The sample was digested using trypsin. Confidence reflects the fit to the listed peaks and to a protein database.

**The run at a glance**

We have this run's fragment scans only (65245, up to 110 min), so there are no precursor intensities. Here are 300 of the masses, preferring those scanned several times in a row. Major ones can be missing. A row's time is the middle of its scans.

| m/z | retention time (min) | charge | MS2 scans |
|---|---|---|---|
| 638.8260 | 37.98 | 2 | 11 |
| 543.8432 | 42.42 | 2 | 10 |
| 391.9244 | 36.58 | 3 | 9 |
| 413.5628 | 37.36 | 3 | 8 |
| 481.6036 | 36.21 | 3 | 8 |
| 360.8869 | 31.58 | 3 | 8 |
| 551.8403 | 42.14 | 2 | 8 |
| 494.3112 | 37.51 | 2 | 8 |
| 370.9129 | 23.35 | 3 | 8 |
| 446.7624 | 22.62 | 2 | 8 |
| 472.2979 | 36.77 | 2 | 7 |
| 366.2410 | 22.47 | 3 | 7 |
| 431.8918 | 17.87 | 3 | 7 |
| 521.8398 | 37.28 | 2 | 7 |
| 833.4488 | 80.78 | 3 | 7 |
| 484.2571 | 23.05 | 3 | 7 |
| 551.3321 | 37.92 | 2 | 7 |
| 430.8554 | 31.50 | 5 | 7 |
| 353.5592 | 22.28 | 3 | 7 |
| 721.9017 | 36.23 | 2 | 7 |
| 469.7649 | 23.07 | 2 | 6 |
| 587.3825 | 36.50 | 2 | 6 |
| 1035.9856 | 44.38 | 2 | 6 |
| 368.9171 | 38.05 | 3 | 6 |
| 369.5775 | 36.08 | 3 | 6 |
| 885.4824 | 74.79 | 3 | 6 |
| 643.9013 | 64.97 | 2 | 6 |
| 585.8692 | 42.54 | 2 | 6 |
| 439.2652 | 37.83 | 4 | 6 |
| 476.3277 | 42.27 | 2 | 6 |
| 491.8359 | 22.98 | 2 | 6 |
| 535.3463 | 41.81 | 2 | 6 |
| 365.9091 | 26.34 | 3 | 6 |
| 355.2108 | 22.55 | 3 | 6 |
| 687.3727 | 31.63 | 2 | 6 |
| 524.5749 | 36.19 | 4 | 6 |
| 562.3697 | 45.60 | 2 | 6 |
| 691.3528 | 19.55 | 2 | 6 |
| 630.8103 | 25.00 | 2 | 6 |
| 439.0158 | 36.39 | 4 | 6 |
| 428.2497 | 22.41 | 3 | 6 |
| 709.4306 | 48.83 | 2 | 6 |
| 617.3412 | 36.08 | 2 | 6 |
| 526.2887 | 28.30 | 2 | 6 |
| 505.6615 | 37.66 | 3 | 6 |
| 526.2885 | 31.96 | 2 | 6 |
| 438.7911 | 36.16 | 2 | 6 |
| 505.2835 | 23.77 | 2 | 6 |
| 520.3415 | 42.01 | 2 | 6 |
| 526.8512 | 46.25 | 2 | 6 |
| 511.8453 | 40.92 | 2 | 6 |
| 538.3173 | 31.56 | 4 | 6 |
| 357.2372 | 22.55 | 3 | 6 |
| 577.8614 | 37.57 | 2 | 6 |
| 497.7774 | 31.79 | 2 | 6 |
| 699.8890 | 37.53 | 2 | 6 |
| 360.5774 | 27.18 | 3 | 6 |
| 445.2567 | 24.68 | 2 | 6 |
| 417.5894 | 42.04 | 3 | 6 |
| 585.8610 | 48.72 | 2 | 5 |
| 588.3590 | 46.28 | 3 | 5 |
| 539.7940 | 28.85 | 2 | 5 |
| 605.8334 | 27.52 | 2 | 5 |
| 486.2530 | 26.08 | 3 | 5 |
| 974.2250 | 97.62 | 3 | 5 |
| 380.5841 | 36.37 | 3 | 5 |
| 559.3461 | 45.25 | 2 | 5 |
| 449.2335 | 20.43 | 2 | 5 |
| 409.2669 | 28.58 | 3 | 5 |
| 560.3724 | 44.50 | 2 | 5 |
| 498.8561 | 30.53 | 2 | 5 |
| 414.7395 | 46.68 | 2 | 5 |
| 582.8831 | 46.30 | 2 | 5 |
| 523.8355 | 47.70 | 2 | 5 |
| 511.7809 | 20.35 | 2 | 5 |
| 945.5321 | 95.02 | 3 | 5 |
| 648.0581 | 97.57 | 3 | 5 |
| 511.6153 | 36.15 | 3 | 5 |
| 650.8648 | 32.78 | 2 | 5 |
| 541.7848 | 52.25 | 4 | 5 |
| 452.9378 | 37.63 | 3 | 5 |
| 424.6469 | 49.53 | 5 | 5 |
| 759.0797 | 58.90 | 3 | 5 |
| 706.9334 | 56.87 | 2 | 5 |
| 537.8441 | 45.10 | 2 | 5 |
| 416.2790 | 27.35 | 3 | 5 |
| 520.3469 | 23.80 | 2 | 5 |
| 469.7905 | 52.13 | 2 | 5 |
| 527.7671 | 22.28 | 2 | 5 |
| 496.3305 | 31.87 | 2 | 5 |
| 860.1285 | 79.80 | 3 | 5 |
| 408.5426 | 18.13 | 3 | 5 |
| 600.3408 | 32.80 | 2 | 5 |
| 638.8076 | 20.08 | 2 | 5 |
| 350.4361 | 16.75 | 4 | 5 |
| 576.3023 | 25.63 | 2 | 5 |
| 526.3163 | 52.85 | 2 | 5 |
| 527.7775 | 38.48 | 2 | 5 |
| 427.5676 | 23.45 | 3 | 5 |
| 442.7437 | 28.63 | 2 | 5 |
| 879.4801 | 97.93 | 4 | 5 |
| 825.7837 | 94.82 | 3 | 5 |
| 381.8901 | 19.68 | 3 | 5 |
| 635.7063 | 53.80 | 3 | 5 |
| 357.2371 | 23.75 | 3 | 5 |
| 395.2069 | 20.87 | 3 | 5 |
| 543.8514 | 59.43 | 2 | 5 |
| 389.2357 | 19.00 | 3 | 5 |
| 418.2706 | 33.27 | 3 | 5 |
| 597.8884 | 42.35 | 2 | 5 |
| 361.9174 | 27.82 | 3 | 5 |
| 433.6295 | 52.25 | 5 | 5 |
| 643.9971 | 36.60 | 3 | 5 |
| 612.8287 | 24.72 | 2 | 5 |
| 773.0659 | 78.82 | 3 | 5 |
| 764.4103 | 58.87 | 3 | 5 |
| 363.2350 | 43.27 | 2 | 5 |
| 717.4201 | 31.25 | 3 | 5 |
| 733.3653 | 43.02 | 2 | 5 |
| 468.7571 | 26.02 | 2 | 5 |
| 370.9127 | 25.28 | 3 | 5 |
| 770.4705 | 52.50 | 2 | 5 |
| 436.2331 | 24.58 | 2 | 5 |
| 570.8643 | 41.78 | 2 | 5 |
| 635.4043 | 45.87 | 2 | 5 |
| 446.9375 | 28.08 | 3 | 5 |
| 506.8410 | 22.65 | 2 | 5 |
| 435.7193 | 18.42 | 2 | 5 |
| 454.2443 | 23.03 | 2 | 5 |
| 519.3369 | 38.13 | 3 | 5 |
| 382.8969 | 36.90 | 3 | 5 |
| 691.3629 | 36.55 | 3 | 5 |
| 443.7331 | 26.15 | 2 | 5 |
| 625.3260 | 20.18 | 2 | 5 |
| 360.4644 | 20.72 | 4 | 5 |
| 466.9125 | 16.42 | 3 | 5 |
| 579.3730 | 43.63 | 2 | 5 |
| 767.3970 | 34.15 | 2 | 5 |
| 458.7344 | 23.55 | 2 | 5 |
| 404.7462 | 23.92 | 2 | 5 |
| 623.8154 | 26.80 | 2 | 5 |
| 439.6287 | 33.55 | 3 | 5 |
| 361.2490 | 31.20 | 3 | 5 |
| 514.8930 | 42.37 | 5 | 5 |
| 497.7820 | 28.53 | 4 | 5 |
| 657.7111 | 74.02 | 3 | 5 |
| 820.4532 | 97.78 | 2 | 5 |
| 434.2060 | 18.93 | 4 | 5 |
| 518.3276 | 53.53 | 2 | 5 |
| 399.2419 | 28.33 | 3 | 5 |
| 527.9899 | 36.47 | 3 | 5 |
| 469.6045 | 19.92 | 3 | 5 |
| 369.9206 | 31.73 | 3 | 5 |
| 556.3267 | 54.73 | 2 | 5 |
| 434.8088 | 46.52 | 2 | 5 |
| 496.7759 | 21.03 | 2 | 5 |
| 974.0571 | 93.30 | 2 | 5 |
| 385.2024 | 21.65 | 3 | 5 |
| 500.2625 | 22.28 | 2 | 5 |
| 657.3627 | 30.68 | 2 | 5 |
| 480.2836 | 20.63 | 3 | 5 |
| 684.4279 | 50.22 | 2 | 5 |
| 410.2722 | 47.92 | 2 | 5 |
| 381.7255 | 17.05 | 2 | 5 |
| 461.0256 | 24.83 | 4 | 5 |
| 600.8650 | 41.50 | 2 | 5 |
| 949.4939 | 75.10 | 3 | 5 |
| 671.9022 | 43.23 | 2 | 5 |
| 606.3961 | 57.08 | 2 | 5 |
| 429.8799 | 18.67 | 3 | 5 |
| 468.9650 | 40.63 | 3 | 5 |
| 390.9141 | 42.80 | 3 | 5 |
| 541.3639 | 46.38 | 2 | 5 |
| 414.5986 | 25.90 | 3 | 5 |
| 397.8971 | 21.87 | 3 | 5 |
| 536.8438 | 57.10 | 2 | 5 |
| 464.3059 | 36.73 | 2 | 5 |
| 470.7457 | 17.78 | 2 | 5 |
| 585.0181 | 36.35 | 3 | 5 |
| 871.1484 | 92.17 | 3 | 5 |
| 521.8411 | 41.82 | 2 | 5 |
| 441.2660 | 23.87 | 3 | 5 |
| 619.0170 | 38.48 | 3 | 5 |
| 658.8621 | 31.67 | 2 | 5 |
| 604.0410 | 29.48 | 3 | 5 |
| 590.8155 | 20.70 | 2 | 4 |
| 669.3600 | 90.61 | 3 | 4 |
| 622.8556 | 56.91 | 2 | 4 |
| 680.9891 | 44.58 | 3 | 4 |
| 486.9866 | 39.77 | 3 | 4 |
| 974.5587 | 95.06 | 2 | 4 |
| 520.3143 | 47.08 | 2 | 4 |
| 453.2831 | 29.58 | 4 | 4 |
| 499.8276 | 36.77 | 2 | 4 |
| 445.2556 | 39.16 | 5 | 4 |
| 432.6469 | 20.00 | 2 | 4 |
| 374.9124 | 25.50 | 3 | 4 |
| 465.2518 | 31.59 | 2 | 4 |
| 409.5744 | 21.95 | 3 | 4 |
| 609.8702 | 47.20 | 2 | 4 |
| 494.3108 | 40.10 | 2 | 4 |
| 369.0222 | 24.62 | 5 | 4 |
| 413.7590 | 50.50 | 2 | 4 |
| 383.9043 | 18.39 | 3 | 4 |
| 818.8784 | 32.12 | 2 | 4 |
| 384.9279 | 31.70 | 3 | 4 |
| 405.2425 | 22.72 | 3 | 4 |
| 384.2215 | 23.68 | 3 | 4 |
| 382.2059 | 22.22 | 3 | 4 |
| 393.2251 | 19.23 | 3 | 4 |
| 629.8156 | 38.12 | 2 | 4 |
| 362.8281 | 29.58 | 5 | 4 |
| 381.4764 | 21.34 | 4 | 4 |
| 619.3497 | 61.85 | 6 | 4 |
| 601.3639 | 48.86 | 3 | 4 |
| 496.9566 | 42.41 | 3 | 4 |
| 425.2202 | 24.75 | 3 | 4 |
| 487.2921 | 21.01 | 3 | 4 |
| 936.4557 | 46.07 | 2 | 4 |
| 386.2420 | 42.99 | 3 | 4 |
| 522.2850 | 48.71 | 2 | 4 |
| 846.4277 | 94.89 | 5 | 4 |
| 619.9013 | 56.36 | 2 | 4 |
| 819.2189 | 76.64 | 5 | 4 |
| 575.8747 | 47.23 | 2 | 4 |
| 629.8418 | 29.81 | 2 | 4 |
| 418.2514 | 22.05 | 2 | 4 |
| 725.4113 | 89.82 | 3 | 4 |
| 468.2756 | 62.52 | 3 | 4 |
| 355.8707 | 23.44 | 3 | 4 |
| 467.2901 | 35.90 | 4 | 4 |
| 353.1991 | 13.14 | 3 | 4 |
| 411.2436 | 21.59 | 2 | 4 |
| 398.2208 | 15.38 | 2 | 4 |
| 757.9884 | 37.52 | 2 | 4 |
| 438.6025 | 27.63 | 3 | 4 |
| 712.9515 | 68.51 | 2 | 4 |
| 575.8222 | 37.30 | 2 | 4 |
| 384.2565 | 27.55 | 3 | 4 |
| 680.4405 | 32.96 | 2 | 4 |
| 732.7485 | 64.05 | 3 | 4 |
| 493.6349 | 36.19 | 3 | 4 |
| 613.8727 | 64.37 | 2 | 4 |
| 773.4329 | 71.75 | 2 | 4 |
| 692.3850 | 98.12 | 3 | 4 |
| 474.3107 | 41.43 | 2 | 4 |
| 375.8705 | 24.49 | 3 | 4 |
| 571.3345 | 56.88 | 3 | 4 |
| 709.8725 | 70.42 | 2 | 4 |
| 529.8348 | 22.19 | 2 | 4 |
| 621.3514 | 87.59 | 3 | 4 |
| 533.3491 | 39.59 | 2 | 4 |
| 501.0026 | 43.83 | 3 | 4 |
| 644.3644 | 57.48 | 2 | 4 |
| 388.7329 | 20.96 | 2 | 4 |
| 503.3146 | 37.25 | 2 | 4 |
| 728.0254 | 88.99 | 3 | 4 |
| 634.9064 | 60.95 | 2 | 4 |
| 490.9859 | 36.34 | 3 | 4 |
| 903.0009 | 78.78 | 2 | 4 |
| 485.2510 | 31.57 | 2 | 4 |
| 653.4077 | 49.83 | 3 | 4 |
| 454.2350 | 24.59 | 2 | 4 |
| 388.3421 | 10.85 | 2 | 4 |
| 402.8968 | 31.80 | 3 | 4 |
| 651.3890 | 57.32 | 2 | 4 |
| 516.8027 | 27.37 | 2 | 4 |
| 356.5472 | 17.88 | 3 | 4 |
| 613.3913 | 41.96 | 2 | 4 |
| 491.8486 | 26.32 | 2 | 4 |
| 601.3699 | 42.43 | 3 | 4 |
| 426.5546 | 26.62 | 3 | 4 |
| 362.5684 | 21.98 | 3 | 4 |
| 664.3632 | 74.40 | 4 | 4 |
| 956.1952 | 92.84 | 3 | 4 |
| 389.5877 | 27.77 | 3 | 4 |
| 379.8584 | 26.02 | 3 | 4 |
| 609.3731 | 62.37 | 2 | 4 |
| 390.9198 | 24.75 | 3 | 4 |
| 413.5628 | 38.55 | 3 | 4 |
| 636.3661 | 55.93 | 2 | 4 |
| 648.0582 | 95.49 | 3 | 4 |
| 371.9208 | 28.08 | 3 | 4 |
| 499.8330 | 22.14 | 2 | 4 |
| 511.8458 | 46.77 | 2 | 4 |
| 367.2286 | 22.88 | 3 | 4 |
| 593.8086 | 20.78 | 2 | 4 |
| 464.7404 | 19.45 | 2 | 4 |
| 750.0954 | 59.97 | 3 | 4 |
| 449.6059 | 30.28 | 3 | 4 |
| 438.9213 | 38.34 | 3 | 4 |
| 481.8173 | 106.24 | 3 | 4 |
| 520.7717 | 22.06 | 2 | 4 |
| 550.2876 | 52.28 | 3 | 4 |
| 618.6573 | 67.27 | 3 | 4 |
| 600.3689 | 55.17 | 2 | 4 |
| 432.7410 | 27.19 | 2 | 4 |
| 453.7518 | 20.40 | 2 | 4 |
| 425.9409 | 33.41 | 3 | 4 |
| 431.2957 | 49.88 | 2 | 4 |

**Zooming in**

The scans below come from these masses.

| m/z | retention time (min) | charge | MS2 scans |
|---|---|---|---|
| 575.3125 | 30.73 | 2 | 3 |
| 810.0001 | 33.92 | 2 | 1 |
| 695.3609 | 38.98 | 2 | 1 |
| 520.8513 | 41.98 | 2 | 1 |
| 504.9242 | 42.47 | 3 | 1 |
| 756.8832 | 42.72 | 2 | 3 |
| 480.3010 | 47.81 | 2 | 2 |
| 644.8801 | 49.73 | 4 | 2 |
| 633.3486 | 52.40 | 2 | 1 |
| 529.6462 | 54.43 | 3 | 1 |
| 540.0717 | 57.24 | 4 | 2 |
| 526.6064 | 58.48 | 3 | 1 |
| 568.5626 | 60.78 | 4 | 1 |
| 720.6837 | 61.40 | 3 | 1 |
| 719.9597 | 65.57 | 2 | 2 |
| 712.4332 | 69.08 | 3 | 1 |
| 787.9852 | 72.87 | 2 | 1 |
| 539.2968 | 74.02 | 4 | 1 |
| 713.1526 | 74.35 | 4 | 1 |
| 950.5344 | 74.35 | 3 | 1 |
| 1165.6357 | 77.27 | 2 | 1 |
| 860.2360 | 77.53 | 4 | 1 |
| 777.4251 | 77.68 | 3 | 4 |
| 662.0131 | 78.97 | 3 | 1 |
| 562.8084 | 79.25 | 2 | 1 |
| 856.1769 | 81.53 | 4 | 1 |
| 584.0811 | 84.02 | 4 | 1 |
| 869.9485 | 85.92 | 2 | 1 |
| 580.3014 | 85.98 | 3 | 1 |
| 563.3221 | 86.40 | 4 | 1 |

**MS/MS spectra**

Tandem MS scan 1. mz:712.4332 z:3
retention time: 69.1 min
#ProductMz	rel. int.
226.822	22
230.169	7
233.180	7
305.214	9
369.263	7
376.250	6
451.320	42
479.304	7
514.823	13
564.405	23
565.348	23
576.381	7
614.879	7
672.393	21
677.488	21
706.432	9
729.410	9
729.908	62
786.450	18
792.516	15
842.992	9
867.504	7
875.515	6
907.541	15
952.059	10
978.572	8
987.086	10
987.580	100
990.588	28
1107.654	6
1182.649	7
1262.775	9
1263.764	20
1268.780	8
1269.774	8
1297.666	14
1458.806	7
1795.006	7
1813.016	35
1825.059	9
Assignment: (tmtpro)-K(tmtpro)YGATVDDILK(tmtpro)
Match confidence: very high, 99%
Competing matches: none close
Fragment annotation: intact tag 305.214; b1++ 369.263; y1 451.320; b3++ 479.304; b4++ 514.823; y2 564.405; b5++ 565.348; b6++ 614.879; b7++ 672.393; y3 677.488; precursor-H2O+++ 706.432; b8++ 729.908; b9++ 786.450; y4 792.516; b10++ 842.992; y5 907.541; y7 1107.654; b8 1458.806

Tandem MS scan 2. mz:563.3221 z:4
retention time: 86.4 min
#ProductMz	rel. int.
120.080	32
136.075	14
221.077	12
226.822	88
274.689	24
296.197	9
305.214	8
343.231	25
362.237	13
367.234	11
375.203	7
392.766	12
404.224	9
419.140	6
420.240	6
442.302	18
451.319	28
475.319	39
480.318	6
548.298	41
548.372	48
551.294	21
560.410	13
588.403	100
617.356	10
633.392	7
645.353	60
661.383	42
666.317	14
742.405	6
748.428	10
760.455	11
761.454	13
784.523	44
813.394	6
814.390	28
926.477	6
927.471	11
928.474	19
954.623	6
Assignment: (tmtpro)-GPGEPPPTLLEYFPK(tmtpro)
Match confidence: high, 90%
Competing matches: none close
Fragment annotation: imm F 120.080; imm Y 136.075; y2++ 274.689; intact tag 305.214; b1 362.237; y1 451.319; y2 548.372; a4 617.356; b4 645.353; b5 742.405
Likely also present: (tmtpro)-DQLVLFDFGATR (3+), giving y4 404.224; b2 548.298; y5 551.294; b3 661.383; y6 666.317; b4 760.455; y8 926.477

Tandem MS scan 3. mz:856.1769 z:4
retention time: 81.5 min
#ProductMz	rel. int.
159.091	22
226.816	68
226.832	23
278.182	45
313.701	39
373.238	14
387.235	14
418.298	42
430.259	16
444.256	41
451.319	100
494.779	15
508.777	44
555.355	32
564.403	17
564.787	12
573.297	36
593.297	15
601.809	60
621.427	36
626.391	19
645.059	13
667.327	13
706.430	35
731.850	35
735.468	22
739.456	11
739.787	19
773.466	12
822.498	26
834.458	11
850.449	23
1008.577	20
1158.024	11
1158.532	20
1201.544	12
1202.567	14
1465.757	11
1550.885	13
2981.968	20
Assignment: (tmtpro)-IHAFNEEGMEPYPHGWDVWSNGIK(tmtpro)
Match confidence: very high, 99%
Competing matches: none close
Fragment annotation: imm W 159.091; b2++ 278.182; b3++ 313.701; b4++ 387.235; b1 418.298; b5++ 444.256; y1 451.319; b6++ 508.777; b2 555.355; y2 564.403; b7-NH3++ 564.787; b7++ 573.297; b8-NH3++ 593.297; b8++ 601.809; y3 621.427; b3 626.391; b9++ 667.327; b10++ 731.850; y4 735.468; b4 773.466; y5 822.498; y12++ 850.449; y6 1008.577; b17++ 1158.024; b17++ isotope 1158.532

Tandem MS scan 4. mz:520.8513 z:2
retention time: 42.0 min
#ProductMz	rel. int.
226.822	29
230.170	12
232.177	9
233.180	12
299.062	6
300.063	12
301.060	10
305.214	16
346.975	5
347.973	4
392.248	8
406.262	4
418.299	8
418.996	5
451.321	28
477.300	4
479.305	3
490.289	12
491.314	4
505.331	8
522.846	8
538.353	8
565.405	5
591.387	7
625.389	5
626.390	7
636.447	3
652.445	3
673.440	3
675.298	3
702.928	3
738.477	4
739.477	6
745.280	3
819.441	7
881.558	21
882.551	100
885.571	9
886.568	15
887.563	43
Assignment: no reliable match

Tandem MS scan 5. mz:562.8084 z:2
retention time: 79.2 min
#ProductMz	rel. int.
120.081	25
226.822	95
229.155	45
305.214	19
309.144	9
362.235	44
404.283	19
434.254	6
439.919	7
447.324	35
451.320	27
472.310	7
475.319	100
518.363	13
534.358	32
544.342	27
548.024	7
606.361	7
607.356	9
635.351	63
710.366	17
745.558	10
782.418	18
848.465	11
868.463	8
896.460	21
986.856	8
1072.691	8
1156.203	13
Assignment: (tmtpro)-VAC(cam)FNPL
Match confidence: moderate, 75%
Competing matches: none close
Fragment annotation: imm F 120.081; y2 229.155; intact tag 305.214; b1 404.283; a2 447.324; b2 475.319; a3 607.356; b3 635.351; b4 782.418; a5 868.463; b5 896.460

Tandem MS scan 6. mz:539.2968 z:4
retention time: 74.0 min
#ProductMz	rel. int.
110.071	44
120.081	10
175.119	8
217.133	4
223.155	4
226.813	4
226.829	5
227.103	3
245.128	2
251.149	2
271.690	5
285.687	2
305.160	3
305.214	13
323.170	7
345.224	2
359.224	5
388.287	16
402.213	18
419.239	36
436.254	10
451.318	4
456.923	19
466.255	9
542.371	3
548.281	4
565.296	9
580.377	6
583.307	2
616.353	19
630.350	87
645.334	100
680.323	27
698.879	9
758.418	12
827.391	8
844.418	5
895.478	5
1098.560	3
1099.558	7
Assignment: (tmtpro)-MEN(deam)FK(tmtpro)HLPEPFR
Match confidence: very high, 99%
Competing matches: none close
Fragment annotation: imm H 110.071; imm F 120.081; y1 175.119; int(PF-CO) 217.133; int(HL-CO) 223.155; int(PE) 227.103; int(PF) 245.128; int(HL) 251.149; y2-NH3 305.160; intact tag 305.214; y5++ 323.170; y3-NH3 402.213; y3 419.239; b1 436.254; b6+++ 466.255; y4 548.281; b2 565.296; int(FK(tmtpro)) 580.377; b5++ 630.350; y5 645.334; b3 680.323; b6++ 698.879; y6 758.418; b4 827.391; y7 895.478

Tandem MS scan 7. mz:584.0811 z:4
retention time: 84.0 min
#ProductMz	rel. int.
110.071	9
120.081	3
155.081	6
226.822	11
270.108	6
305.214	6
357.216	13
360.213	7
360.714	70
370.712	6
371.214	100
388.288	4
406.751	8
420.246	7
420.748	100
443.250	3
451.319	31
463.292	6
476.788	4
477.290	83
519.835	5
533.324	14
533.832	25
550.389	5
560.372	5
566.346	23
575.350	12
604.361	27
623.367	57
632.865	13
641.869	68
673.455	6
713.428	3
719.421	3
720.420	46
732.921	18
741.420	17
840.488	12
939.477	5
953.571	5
Assignment: (tmtpro)-LDAHVLITDLSMPGDK(tmtpro)
Match confidence: very high, 99%
Competing matches: none close
Fragment annotation: imm H 110.071; int(PG) 155.081; int(PGD) 270.108; intact tag 305.214; y4++ 360.714; b4++ 371.214; b5++ 420.748; int(LITD) 443.250; y1 451.319; b6++ 477.290; b2 533.324; b7++ 533.832; y2 566.346; b8-H2O++ 575.350; b3 604.361; y3 623.367; b9-H2O++ 632.865; b9++ 641.869; a4 713.428; y4 720.420; b11-H2O++ 732.921; b4 741.420; b5 840.488; b6 953.571

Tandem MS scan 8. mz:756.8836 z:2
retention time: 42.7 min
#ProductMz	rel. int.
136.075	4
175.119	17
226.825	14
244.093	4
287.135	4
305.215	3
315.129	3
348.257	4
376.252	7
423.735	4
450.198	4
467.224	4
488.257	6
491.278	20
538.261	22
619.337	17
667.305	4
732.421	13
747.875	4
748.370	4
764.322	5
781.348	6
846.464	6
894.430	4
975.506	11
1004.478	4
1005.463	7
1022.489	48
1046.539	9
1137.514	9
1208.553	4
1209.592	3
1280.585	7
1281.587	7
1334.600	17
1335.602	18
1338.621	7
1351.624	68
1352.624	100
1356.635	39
Assignment: (tmtpro)-ADQINEAYER
Match confidence: very high, 99%
Competing matches: none close
Fragment annotation: imm Y 136.075; y1 175.119; int(DQ) 244.093; y2-NH3 287.135; intact tag 305.215; int(NEA) 315.129; a1 348.257; b1 376.252; y3-NH3 450.198; y3 467.224; b2 491.278; y4 538.261; b3 619.337; y5 667.305; b4 732.421; precursor-H2O++ 747.875; precursor-NH3++ 748.370; y6-NH3 764.322; y6 781.348; b5 846.464; y7 894.430; b6 975.506; y8-H2O 1004.478; y8-NH3 1005.463; y8 1022.489; b7 1046.539; y9 1137.514

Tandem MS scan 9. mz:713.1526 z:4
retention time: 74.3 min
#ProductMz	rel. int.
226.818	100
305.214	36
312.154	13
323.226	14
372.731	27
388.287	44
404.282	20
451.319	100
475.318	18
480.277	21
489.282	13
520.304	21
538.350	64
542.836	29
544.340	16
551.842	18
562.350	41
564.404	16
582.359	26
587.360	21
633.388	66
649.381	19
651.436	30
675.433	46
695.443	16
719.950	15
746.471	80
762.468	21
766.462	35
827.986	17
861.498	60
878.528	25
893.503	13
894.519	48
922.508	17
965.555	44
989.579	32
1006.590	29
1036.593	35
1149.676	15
Assignment: (tmtpro)-VASLSQSSMSEK(tmtpro)PVDLMK(tmtpro)
Match confidence: very high, 99%
Competing matches: none close
Fragment annotation: intact tag 305.214; int(PVD) 312.154; b1 404.282; y1 451.319; b2 475.318; b3-H2O 544.340; b3 562.350; y2 582.359; int(SEK(tmtpro)) 649.381; b4 675.433; y3 695.443; y7++ 719.950; b5 762.468; y9++ 827.986; y10++ 893.503; b12++ 922.508; y6 1006.590

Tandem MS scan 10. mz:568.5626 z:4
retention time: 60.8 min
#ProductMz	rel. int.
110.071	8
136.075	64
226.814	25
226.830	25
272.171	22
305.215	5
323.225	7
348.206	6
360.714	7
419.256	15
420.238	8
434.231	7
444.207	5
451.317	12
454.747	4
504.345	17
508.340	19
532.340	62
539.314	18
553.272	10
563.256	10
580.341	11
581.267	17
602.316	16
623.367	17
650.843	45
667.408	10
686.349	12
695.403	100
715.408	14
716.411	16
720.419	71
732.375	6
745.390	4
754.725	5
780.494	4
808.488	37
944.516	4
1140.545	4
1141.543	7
Assignment: (tmtpro)-GGIYLYPSTASHPDGK(tmtpro)
Match confidence: very high, 99%
Competing matches: none close
Fragment annotation: imm H 110.071; imm Y 136.075; intact tag 305.215; y4++ 360.714; b2 419.256; y5-H2O++ 420.238; y10+++ 434.231; int(PSTAS) 444.207; y1 451.317; a3 504.345; y2 508.340; b3 532.340; int(PSTASH) 581.267; y9++ 602.316; y3 623.367; y10++ 650.843; a4 667.408; b4 695.403; y4 720.419; y11++ 732.375; a5 780.494; b5 808.488; y6 944.516

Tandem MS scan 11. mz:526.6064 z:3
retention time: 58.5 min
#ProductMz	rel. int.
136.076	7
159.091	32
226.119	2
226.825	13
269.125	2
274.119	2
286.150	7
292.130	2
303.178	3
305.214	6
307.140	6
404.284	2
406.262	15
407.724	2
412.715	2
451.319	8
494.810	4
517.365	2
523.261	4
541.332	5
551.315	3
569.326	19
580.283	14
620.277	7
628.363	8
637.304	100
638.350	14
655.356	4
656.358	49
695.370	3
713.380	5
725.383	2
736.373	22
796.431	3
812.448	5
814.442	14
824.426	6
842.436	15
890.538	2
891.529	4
Assignment: (tmtpro)-TYSWVGGGYQR
Match confidence: very high, 99%
Competing matches: none close
Fragment annotation: imm Y 136.076; imm W 159.091; int(SW) 274.119; y2-NH3 286.150; int(YQ) 292.130; y2 303.178; intact tag 305.214; b1 406.262; y4 523.261; a2 541.332; b2-H2O 551.315; b2 569.326; y5 580.283; y6-NH3 620.277; a3 628.363; y6 637.304; b3-H2O 638.350; b3 656.358; y7 736.373; a4 814.442; b4-H2O 824.426; b4 842.436

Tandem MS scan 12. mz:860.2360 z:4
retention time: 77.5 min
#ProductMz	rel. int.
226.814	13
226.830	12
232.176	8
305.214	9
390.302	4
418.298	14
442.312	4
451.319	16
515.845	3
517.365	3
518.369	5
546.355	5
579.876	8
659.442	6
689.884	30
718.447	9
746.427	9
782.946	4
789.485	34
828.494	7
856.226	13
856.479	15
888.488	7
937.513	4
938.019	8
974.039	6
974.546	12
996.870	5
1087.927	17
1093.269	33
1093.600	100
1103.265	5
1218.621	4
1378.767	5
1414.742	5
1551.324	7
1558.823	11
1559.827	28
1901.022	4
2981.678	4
Assignment: (tmtpro)-IQLYVARDDLPEGVYNEQFK(tmtpro)K(tmtpro)
Match confidence: very high, 99%
Competing matches: none close
Fragment annotation: intact tag 305.214; a1 390.302; b1 418.298; y2++ 442.312; y1 451.319; y3++ 515.845; b2 546.355; y4++ 579.876; b3 659.442; b9++ 689.884; b10++ 746.427; y7++ 782.946; b14++ 937.513; b14++ isotope 938.019; y11++ 974.039; y11++ isotope 974.546; b9 1378.767

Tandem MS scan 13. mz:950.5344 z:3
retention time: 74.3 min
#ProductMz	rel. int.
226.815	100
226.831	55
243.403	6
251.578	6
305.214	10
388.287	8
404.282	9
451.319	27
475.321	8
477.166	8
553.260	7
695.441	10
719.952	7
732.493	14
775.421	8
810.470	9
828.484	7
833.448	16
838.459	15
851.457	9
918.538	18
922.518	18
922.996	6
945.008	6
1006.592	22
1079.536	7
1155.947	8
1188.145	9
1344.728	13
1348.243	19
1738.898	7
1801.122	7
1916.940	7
The same neutral mass as scan 9, in a different charge state and at about the same time. The peaks in common include scan 9's b1, b2, y1, y3, y6 and y7++.
Assignment: (tmtpro)-VASLSQSSMSEK(tmtpro)PVDLMK(tmtpro)
Match confidence: high, 90%
Competing matches: none close
Fragment annotation: intact tag 305.214; b1 404.282; y1 451.319; b2 475.321; y3 695.441; y7++ 719.952; y4 810.470; y6 1006.592; y16++ 1188.145

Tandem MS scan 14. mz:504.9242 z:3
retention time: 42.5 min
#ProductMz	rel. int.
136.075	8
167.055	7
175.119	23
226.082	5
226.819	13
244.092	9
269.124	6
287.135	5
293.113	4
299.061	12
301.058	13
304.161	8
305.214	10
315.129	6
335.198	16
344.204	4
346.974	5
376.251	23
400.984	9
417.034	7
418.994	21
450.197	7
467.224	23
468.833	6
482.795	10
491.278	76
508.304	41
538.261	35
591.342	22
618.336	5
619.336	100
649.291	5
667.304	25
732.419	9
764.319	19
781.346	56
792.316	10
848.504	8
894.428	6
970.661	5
Same neutral mass as scan 8, in a different charge state and at about the same time. Shared peaks include that scan's b3, b4, y1, y3, y4, y5, y6 and y7.
Assignment: (tmtpro)-ADQINEAYER
Match confidence: very high, 99%
Competing matches: none close
Fragment annotation: imm Y 136.075; y1 175.119; int(DQ) 244.092; y2-NH3 287.135; int(YE) 293.113; y2 304.161; intact tag 305.214; int(NEA) 315.129; b1 376.251; y3-NH3 450.197; y3 467.224; b2 491.278; y4 538.261; a3 591.342; b3 619.336; y5-H2O 649.291; y5 667.304; b4 732.419; y6-NH3 764.319; y6 781.346; y7 894.428

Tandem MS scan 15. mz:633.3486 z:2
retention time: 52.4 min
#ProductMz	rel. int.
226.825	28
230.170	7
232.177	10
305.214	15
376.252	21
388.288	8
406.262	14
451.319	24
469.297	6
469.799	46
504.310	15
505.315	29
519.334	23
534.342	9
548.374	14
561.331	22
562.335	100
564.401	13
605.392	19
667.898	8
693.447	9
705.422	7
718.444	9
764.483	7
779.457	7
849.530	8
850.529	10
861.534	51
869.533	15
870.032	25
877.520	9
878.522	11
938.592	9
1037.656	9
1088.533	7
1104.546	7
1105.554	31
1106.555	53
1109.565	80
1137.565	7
Assignment: (tmtpro)-TWLGNSAGR
Match confidence: high, 90%
Competing matches: none close
Fragment annotation: intact tag 305.214; b1 406.262; b3 705.422

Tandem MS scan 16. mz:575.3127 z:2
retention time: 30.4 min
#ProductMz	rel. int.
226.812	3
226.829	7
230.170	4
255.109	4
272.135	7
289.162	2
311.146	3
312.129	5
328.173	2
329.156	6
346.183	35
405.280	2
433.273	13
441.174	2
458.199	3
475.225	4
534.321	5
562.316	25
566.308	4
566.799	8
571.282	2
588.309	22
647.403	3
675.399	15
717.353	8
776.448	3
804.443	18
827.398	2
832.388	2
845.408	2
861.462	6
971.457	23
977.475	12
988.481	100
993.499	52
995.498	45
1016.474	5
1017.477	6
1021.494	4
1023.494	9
Assignment: (tmtpro)-QELEGNR
Match confidence: very high, 99%
Competing matches: none close
Fragment annotation: y2-NH3 272.135; y2 289.162; y3-H2O 328.173; y3-NH3 329.156; y3 346.183; a1 405.280; b1 433.273; y4-NH3 458.199; y4 475.225; a2 534.321; b2 562.316; precursor-H2O++ 566.308; precursor-NH3++ 566.799; y5-NH3 571.282; y5 588.309; a3 647.403; b3 675.399; y6 717.353; a4 776.448; b4 804.443; b5 861.462

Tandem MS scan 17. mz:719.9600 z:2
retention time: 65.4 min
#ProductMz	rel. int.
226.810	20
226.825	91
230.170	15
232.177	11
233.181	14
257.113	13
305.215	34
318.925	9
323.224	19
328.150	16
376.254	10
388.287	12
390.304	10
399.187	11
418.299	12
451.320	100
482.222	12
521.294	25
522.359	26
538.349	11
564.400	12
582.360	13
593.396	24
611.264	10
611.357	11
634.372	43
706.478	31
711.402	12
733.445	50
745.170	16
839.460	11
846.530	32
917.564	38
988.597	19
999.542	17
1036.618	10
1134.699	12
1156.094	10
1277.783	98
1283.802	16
Assignment: (tmtpro)-SELVLAAK(tmtpro)
Match confidence: very high, 99%
Competing matches: none close
Fragment annotation: intact tag 305.215; y1 451.320; b2 521.294; y2 522.359; y3 593.396; b3 634.372; y4 706.478; b4 733.445; b5 846.530; b6 917.564; b7 988.597

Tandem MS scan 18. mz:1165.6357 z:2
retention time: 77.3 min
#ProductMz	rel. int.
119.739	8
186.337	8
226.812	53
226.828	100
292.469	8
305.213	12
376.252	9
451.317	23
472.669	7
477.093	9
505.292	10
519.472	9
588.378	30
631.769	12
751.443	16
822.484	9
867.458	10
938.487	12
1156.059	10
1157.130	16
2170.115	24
Assignment: (tmtpro)-AESFQAVADATLAYHK(tmtpro)
Match confidence: very high, 99%
Competing matches: none close
Fragment annotation: intact tag 305.213; b1 376.252; y1 451.317; b2 505.292; y2 588.378; y3 751.443; y4 822.484; b5 867.458; b6 938.487; precursor-NH3++ 1157.130

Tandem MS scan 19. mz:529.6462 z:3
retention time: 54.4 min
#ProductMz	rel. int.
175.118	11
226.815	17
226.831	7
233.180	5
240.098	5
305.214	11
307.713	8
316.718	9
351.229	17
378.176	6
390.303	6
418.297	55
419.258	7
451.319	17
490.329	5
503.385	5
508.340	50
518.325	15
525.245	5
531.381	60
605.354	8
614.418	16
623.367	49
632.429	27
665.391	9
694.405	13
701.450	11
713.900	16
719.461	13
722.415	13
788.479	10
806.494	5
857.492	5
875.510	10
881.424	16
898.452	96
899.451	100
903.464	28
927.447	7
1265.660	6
Assignment: (tmtpro)-LITSSSADGK(tmtpro)
Match confidence: very high, 99%
Competing matches: none close
Fragment annotation: intact tag 305.214; a1 390.303; b1 418.297; y1 451.319; y2-H2O 490.329; a2 503.385; y2 508.340; b2 531.381; y3-H2O 605.354; b3-H2O 614.418; y3 623.367; b3 632.429; y4 694.405; b4-H2O 701.450; b4 719.461; b5-H2O 788.479; b5 806.494; b6-H2O 875.510

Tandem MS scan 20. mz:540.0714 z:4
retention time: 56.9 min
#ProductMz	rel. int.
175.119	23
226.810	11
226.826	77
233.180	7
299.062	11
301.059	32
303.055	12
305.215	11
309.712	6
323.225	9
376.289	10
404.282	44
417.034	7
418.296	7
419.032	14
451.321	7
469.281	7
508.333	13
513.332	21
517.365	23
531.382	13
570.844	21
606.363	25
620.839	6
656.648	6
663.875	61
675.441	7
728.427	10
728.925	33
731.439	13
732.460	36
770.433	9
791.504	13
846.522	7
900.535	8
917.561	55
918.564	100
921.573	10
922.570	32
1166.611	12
Assignment: (tmtpro)-VLTGGVDAN(deam)ALHRPK(tmtpro)
Match confidence: very high, 99%
Competing matches: none close
Fragment annotation: intact tag 305.215; a1 376.289; b1 404.282; y1 451.321; y6++ 513.332; b2 517.365; y7++ 570.844; y8++ 606.363; y9++ 663.875; b4 675.441; b5 732.460; y12++ 770.433

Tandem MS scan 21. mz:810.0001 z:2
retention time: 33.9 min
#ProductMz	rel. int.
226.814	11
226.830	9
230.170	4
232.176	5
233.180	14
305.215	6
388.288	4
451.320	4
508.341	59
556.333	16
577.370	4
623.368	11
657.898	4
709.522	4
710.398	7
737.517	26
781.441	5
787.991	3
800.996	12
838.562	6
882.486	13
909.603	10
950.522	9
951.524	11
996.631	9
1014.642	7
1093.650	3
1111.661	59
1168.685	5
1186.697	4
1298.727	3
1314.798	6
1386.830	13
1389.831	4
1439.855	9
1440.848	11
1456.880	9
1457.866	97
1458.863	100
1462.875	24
Assignment: (tmtpro)-K(tmtpro)TASN(deam)GK(tmtpro)
Match confidence: very high, 99%
Competing matches: none close
Fragment annotation: intact tag 305.215; y1 451.320; y2 508.341; b5++ 556.333; y3 623.368; a1 709.522; y4 710.398; b1 737.517; y5 781.441; precursor-H2O++ 800.996; b2 838.562; y6 882.486; b3 909.603; b4 996.631; b5-H2O 1093.650; b5 1111.661; b6 1168.685

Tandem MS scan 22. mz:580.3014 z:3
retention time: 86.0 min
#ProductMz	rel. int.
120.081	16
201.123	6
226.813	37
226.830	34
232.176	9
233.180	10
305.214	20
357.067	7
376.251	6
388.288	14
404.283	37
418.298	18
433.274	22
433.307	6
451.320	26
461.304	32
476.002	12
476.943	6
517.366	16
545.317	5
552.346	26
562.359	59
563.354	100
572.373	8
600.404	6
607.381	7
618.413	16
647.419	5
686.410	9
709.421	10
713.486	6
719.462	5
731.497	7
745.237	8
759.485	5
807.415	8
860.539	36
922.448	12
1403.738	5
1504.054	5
Assignment: (tmtpro)-VPANMDDFAWLR
Match confidence: high, 90%
Competing matches: none close
Fragment annotation: imm F 120.081; intact tag 305.214; b1 404.283; y4 545.317; b3 572.373; b4 686.410; y6 807.415; y7 922.448

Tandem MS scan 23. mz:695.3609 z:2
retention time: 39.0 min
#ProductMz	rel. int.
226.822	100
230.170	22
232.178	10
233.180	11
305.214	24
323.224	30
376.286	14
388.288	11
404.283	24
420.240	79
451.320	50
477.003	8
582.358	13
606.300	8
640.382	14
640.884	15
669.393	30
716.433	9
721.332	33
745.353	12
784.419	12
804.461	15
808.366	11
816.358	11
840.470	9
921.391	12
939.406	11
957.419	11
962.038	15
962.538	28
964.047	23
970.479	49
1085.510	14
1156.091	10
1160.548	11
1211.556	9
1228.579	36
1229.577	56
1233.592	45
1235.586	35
Assignment: (tmtpro)-N(deam)GEDSMK(tmtpro)
Match confidence: very high, 99%
Competing matches: none close
Fragment annotation: intact tag 305.214; b1 420.240; y1 451.320; y2 582.358; b3 606.300; y3 669.393; b4 721.332; y4 784.419; b5 808.366; b6-H2O 921.391; b6 939.406; y6 970.479

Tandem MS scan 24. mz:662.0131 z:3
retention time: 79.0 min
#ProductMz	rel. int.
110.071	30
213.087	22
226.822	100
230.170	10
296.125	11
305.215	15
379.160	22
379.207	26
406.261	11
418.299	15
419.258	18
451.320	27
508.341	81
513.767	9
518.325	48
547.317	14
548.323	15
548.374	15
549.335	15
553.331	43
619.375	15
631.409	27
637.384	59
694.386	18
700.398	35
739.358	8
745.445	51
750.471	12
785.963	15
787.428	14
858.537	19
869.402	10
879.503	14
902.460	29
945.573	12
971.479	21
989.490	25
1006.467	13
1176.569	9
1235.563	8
Assignment: (tmtpro)-TFFSDSMNLEGK(tmtpro)
Match confidence: very high, 99%
Competing matches: none close
Fragment annotation: intact tag 305.215; b1 406.261; y1 451.320; y2 508.341; b2 553.331; y3-H2O 619.375; y3 637.384; b3 700.398; y4 750.471; b4 787.428; b5 902.460; b6-H2O 971.479; b6 989.490

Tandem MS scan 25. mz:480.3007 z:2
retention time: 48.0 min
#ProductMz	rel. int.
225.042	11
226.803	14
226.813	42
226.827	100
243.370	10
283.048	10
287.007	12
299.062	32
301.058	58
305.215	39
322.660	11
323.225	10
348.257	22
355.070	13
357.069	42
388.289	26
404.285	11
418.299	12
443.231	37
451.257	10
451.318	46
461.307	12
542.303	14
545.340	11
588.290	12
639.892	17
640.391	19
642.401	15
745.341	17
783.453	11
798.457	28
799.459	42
Assignment: no reliable match

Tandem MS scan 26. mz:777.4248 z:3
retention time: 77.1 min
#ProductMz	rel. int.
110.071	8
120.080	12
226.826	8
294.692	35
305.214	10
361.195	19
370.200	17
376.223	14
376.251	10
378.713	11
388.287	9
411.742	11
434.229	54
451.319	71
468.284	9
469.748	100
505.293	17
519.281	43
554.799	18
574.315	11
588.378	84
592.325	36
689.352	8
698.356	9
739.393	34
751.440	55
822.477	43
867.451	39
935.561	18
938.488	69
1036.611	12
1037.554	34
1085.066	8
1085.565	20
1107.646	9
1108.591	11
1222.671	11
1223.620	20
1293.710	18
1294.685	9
The same neutral mass as scan 18, at another charge and at about the same time. The peaks in common include scan 18's b1, b2, b5, b6, y1, y2, y3 and y4.
Assignment: (tmtpro)-AESFQAVADATLAYHK(tmtpro)
Match confidence: very high, 99%
Competing matches: none close
Fragment annotation: imm H 110.071; imm F 120.080; y2++ 294.692; intact tag 305.214; y3++ 376.223; b1 376.251; y4++ 411.742; y1 451.319; y5++ 468.284; b2 505.293; b3-H2O 574.315; y2 588.378; b3 592.325; b4 739.393; y3 751.440; y4 822.477; b5 867.451; y5 935.561; b6 938.488; y6 1036.611; b7 1037.554; y7 1107.646; b8 1108.591; y8 1222.671; b9 1223.620; y9 1293.710

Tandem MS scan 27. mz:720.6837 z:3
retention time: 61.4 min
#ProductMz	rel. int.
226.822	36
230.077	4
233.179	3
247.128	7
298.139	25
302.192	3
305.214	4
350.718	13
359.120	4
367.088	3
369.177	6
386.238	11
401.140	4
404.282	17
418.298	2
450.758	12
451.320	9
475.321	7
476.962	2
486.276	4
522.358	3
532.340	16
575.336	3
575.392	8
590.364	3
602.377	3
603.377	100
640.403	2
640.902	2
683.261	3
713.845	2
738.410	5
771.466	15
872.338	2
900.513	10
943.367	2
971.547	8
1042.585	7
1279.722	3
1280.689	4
Assignment: (tmtpro)-VAGAPAQ(deam)AAGNNDLDNELD
Match confidence: very high, 99%
Competing matches: none close
Fragment annotation: int(ND) 230.077; y2 247.128; int(PAQ(deam)) 298.139; intact tag 305.214; int(DNE) 359.120; int(APAQ(deam)) 369.177; int(GNND) 401.140; b1 404.282; b2 475.321; b3 532.340; b4 603.377; b6 771.466; b7 900.513; b8 971.547; b9 1042.585

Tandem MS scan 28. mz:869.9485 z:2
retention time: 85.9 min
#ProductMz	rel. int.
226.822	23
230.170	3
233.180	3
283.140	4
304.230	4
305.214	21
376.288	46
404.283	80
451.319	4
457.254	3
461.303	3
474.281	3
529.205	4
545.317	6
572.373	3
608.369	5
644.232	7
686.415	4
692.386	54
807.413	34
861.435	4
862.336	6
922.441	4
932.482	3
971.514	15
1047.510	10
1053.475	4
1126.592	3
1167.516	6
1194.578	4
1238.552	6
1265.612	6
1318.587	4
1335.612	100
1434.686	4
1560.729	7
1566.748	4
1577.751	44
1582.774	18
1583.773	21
The same neutral mass as scan 22, in a different charge state and at about the same time. Shared peaks include scan 22's b1, b3, b4, y4, y6 and y7.
Assignment: (tmtpro)-VPANMDDFAWLR
Match confidence: very high, 99%
Competing matches: none close
Fragment annotation: int(PAN) 283.140; intact tag 305.214; a1 376.288; b1 404.283; y3-NH3 457.254; y3 474.281; int(PANMD) 529.205; y4 545.317; b3 572.373; int(PANMDD) 644.232; b4 686.415; y5 692.386; y6 807.413; precursor-NH3++ 861.435; y7 922.441; b6 932.482; b7 1047.510; y8 1053.475; y9 1167.516; b8 1194.578; y10 1238.552; b9 1265.612; y11-NH3 1318.587; y11 1335.612

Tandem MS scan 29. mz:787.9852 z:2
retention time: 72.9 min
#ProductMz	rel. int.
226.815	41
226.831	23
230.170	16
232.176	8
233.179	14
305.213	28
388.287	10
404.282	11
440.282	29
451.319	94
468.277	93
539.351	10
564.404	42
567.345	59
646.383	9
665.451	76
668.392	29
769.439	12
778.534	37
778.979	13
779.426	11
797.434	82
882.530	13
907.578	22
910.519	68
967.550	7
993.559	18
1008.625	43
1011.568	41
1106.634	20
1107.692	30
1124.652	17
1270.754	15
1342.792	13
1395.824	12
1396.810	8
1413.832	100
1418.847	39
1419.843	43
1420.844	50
Assignment: (tmtpro)-YVTEITLK(tmtpro)
Match confidence: very high, 99%
Competing matches: none close
Fragment annotation: intact tag 305.213; a1 440.282; y1 451.319; b1 468.277; a2 539.351; y2 564.404; b2 567.345; y3 665.451; b3 668.392; a4 769.439; y4 778.534; precursor-H2O++ 778.979; b4-H2O 779.426; b4 797.434; a5 882.530; y5 907.578; b5 910.519; b6-H2O 993.559; y6 1008.625; b6 1011.568; b7-H2O 1106.634; y7 1107.692; b7 1124.652

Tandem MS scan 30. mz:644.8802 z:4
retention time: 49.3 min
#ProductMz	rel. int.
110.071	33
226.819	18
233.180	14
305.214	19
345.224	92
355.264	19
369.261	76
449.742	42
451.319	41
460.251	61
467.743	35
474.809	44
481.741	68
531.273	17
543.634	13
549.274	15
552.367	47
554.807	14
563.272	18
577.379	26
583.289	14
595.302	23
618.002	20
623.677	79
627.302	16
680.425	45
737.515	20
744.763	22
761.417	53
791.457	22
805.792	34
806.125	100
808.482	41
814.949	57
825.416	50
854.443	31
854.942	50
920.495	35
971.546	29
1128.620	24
Assignment: (tmtpro)-K(tmtpro)PNPPIK(tmtpro)NEADN(deam)GLR
Match confidence: low, 45%
Competing matches: none close
Fragment annotation: intact tag 305.214; y3 345.224; b1++ 369.261; y4 460.251; b3++ 474.809; y12+++ 543.634; b1 737.515; b12+++ 744.763; y12++ 814.949; y14++ 920.495

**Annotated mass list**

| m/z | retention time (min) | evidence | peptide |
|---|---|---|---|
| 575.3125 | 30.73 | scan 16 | (tmtpro)-QELEGNR |
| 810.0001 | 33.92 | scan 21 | (tmtpro)-K(tmtpro)TASN(deam)GK(tmtpro) |
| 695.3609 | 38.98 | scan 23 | (tmtpro)-N(deam)GEDSMK(tmtpro) |
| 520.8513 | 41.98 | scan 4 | no label |
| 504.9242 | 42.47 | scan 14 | (tmtpro)-ADQINEAYER |
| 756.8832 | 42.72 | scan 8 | (tmtpro)-ADQINEAYER |
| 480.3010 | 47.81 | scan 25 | no label |
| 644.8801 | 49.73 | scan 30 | (tmtpro)-K(tmtpro)PNPPIK(tmtpro)NEADN(deam)GLR (only a guess) |
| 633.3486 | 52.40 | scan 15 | (tmtpro)-TWLGNSAGR |
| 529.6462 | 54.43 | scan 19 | (tmtpro)-LITSSSADGK(tmtpro) |
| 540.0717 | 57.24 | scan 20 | (tmtpro)-VLTGGVDAN(deam)ALHRPK(tmtpro) |
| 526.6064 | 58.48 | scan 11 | (tmtpro)-TYSWVGGGYQR |
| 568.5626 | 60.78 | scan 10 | (tmtpro)-GGIYLYPSTASHPDGK(tmtpro) |
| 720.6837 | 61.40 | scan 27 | (tmtpro)-VAGAPAQ(deam)AAGNNDLDNELD |
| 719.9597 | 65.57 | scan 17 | (tmtpro)-SELVLAAK(tmtpro) |
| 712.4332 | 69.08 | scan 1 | (tmtpro)-K(tmtpro)YGATVDDILK(tmtpro) |
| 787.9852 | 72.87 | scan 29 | (tmtpro)-YVTEITLK(tmtpro) |
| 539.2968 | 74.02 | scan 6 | (tmtpro)-MEN(deam)FK(tmtpro)HLPEPFR |
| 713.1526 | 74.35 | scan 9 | (tmtpro)-VASLSQSSMSEK(tmtpro)PVDLMK(tmtpro) |
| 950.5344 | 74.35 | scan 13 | (tmtpro)-VASLSQSSMSEK(tmtpro)PVDLMK(tmtpro) |
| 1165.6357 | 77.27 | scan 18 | (tmtpro)-AESFQAVADATLAYHK(tmtpro) |
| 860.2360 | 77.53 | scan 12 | (tmtpro)-IQLYVARDDLPEGVYNEQFK(tmtpro)K(tmtpro) |
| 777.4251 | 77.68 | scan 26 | (tmtpro)-AESFQAVADATLAYHK(tmtpro) |
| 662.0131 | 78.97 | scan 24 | (tmtpro)-TFFSDSMNLEGK(tmtpro) |
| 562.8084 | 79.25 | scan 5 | (tmtpro)-VAC(cam)FNPL (uncertain) |
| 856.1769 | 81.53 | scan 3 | (tmtpro)-IHAFNEEGMEPYPHGWDVWSNGIK(tmtpro) |
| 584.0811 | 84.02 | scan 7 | (tmtpro)-LDAHVLITDLSMPGDK(tmtpro) |
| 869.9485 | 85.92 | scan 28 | (tmtpro)-VPANMDDFAWLR |
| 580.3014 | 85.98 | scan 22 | (tmtpro)-VPANMDDFAWLR |
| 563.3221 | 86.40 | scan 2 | (tmtpro)-GPGEPPPTLLEYFPK(tmtpro) |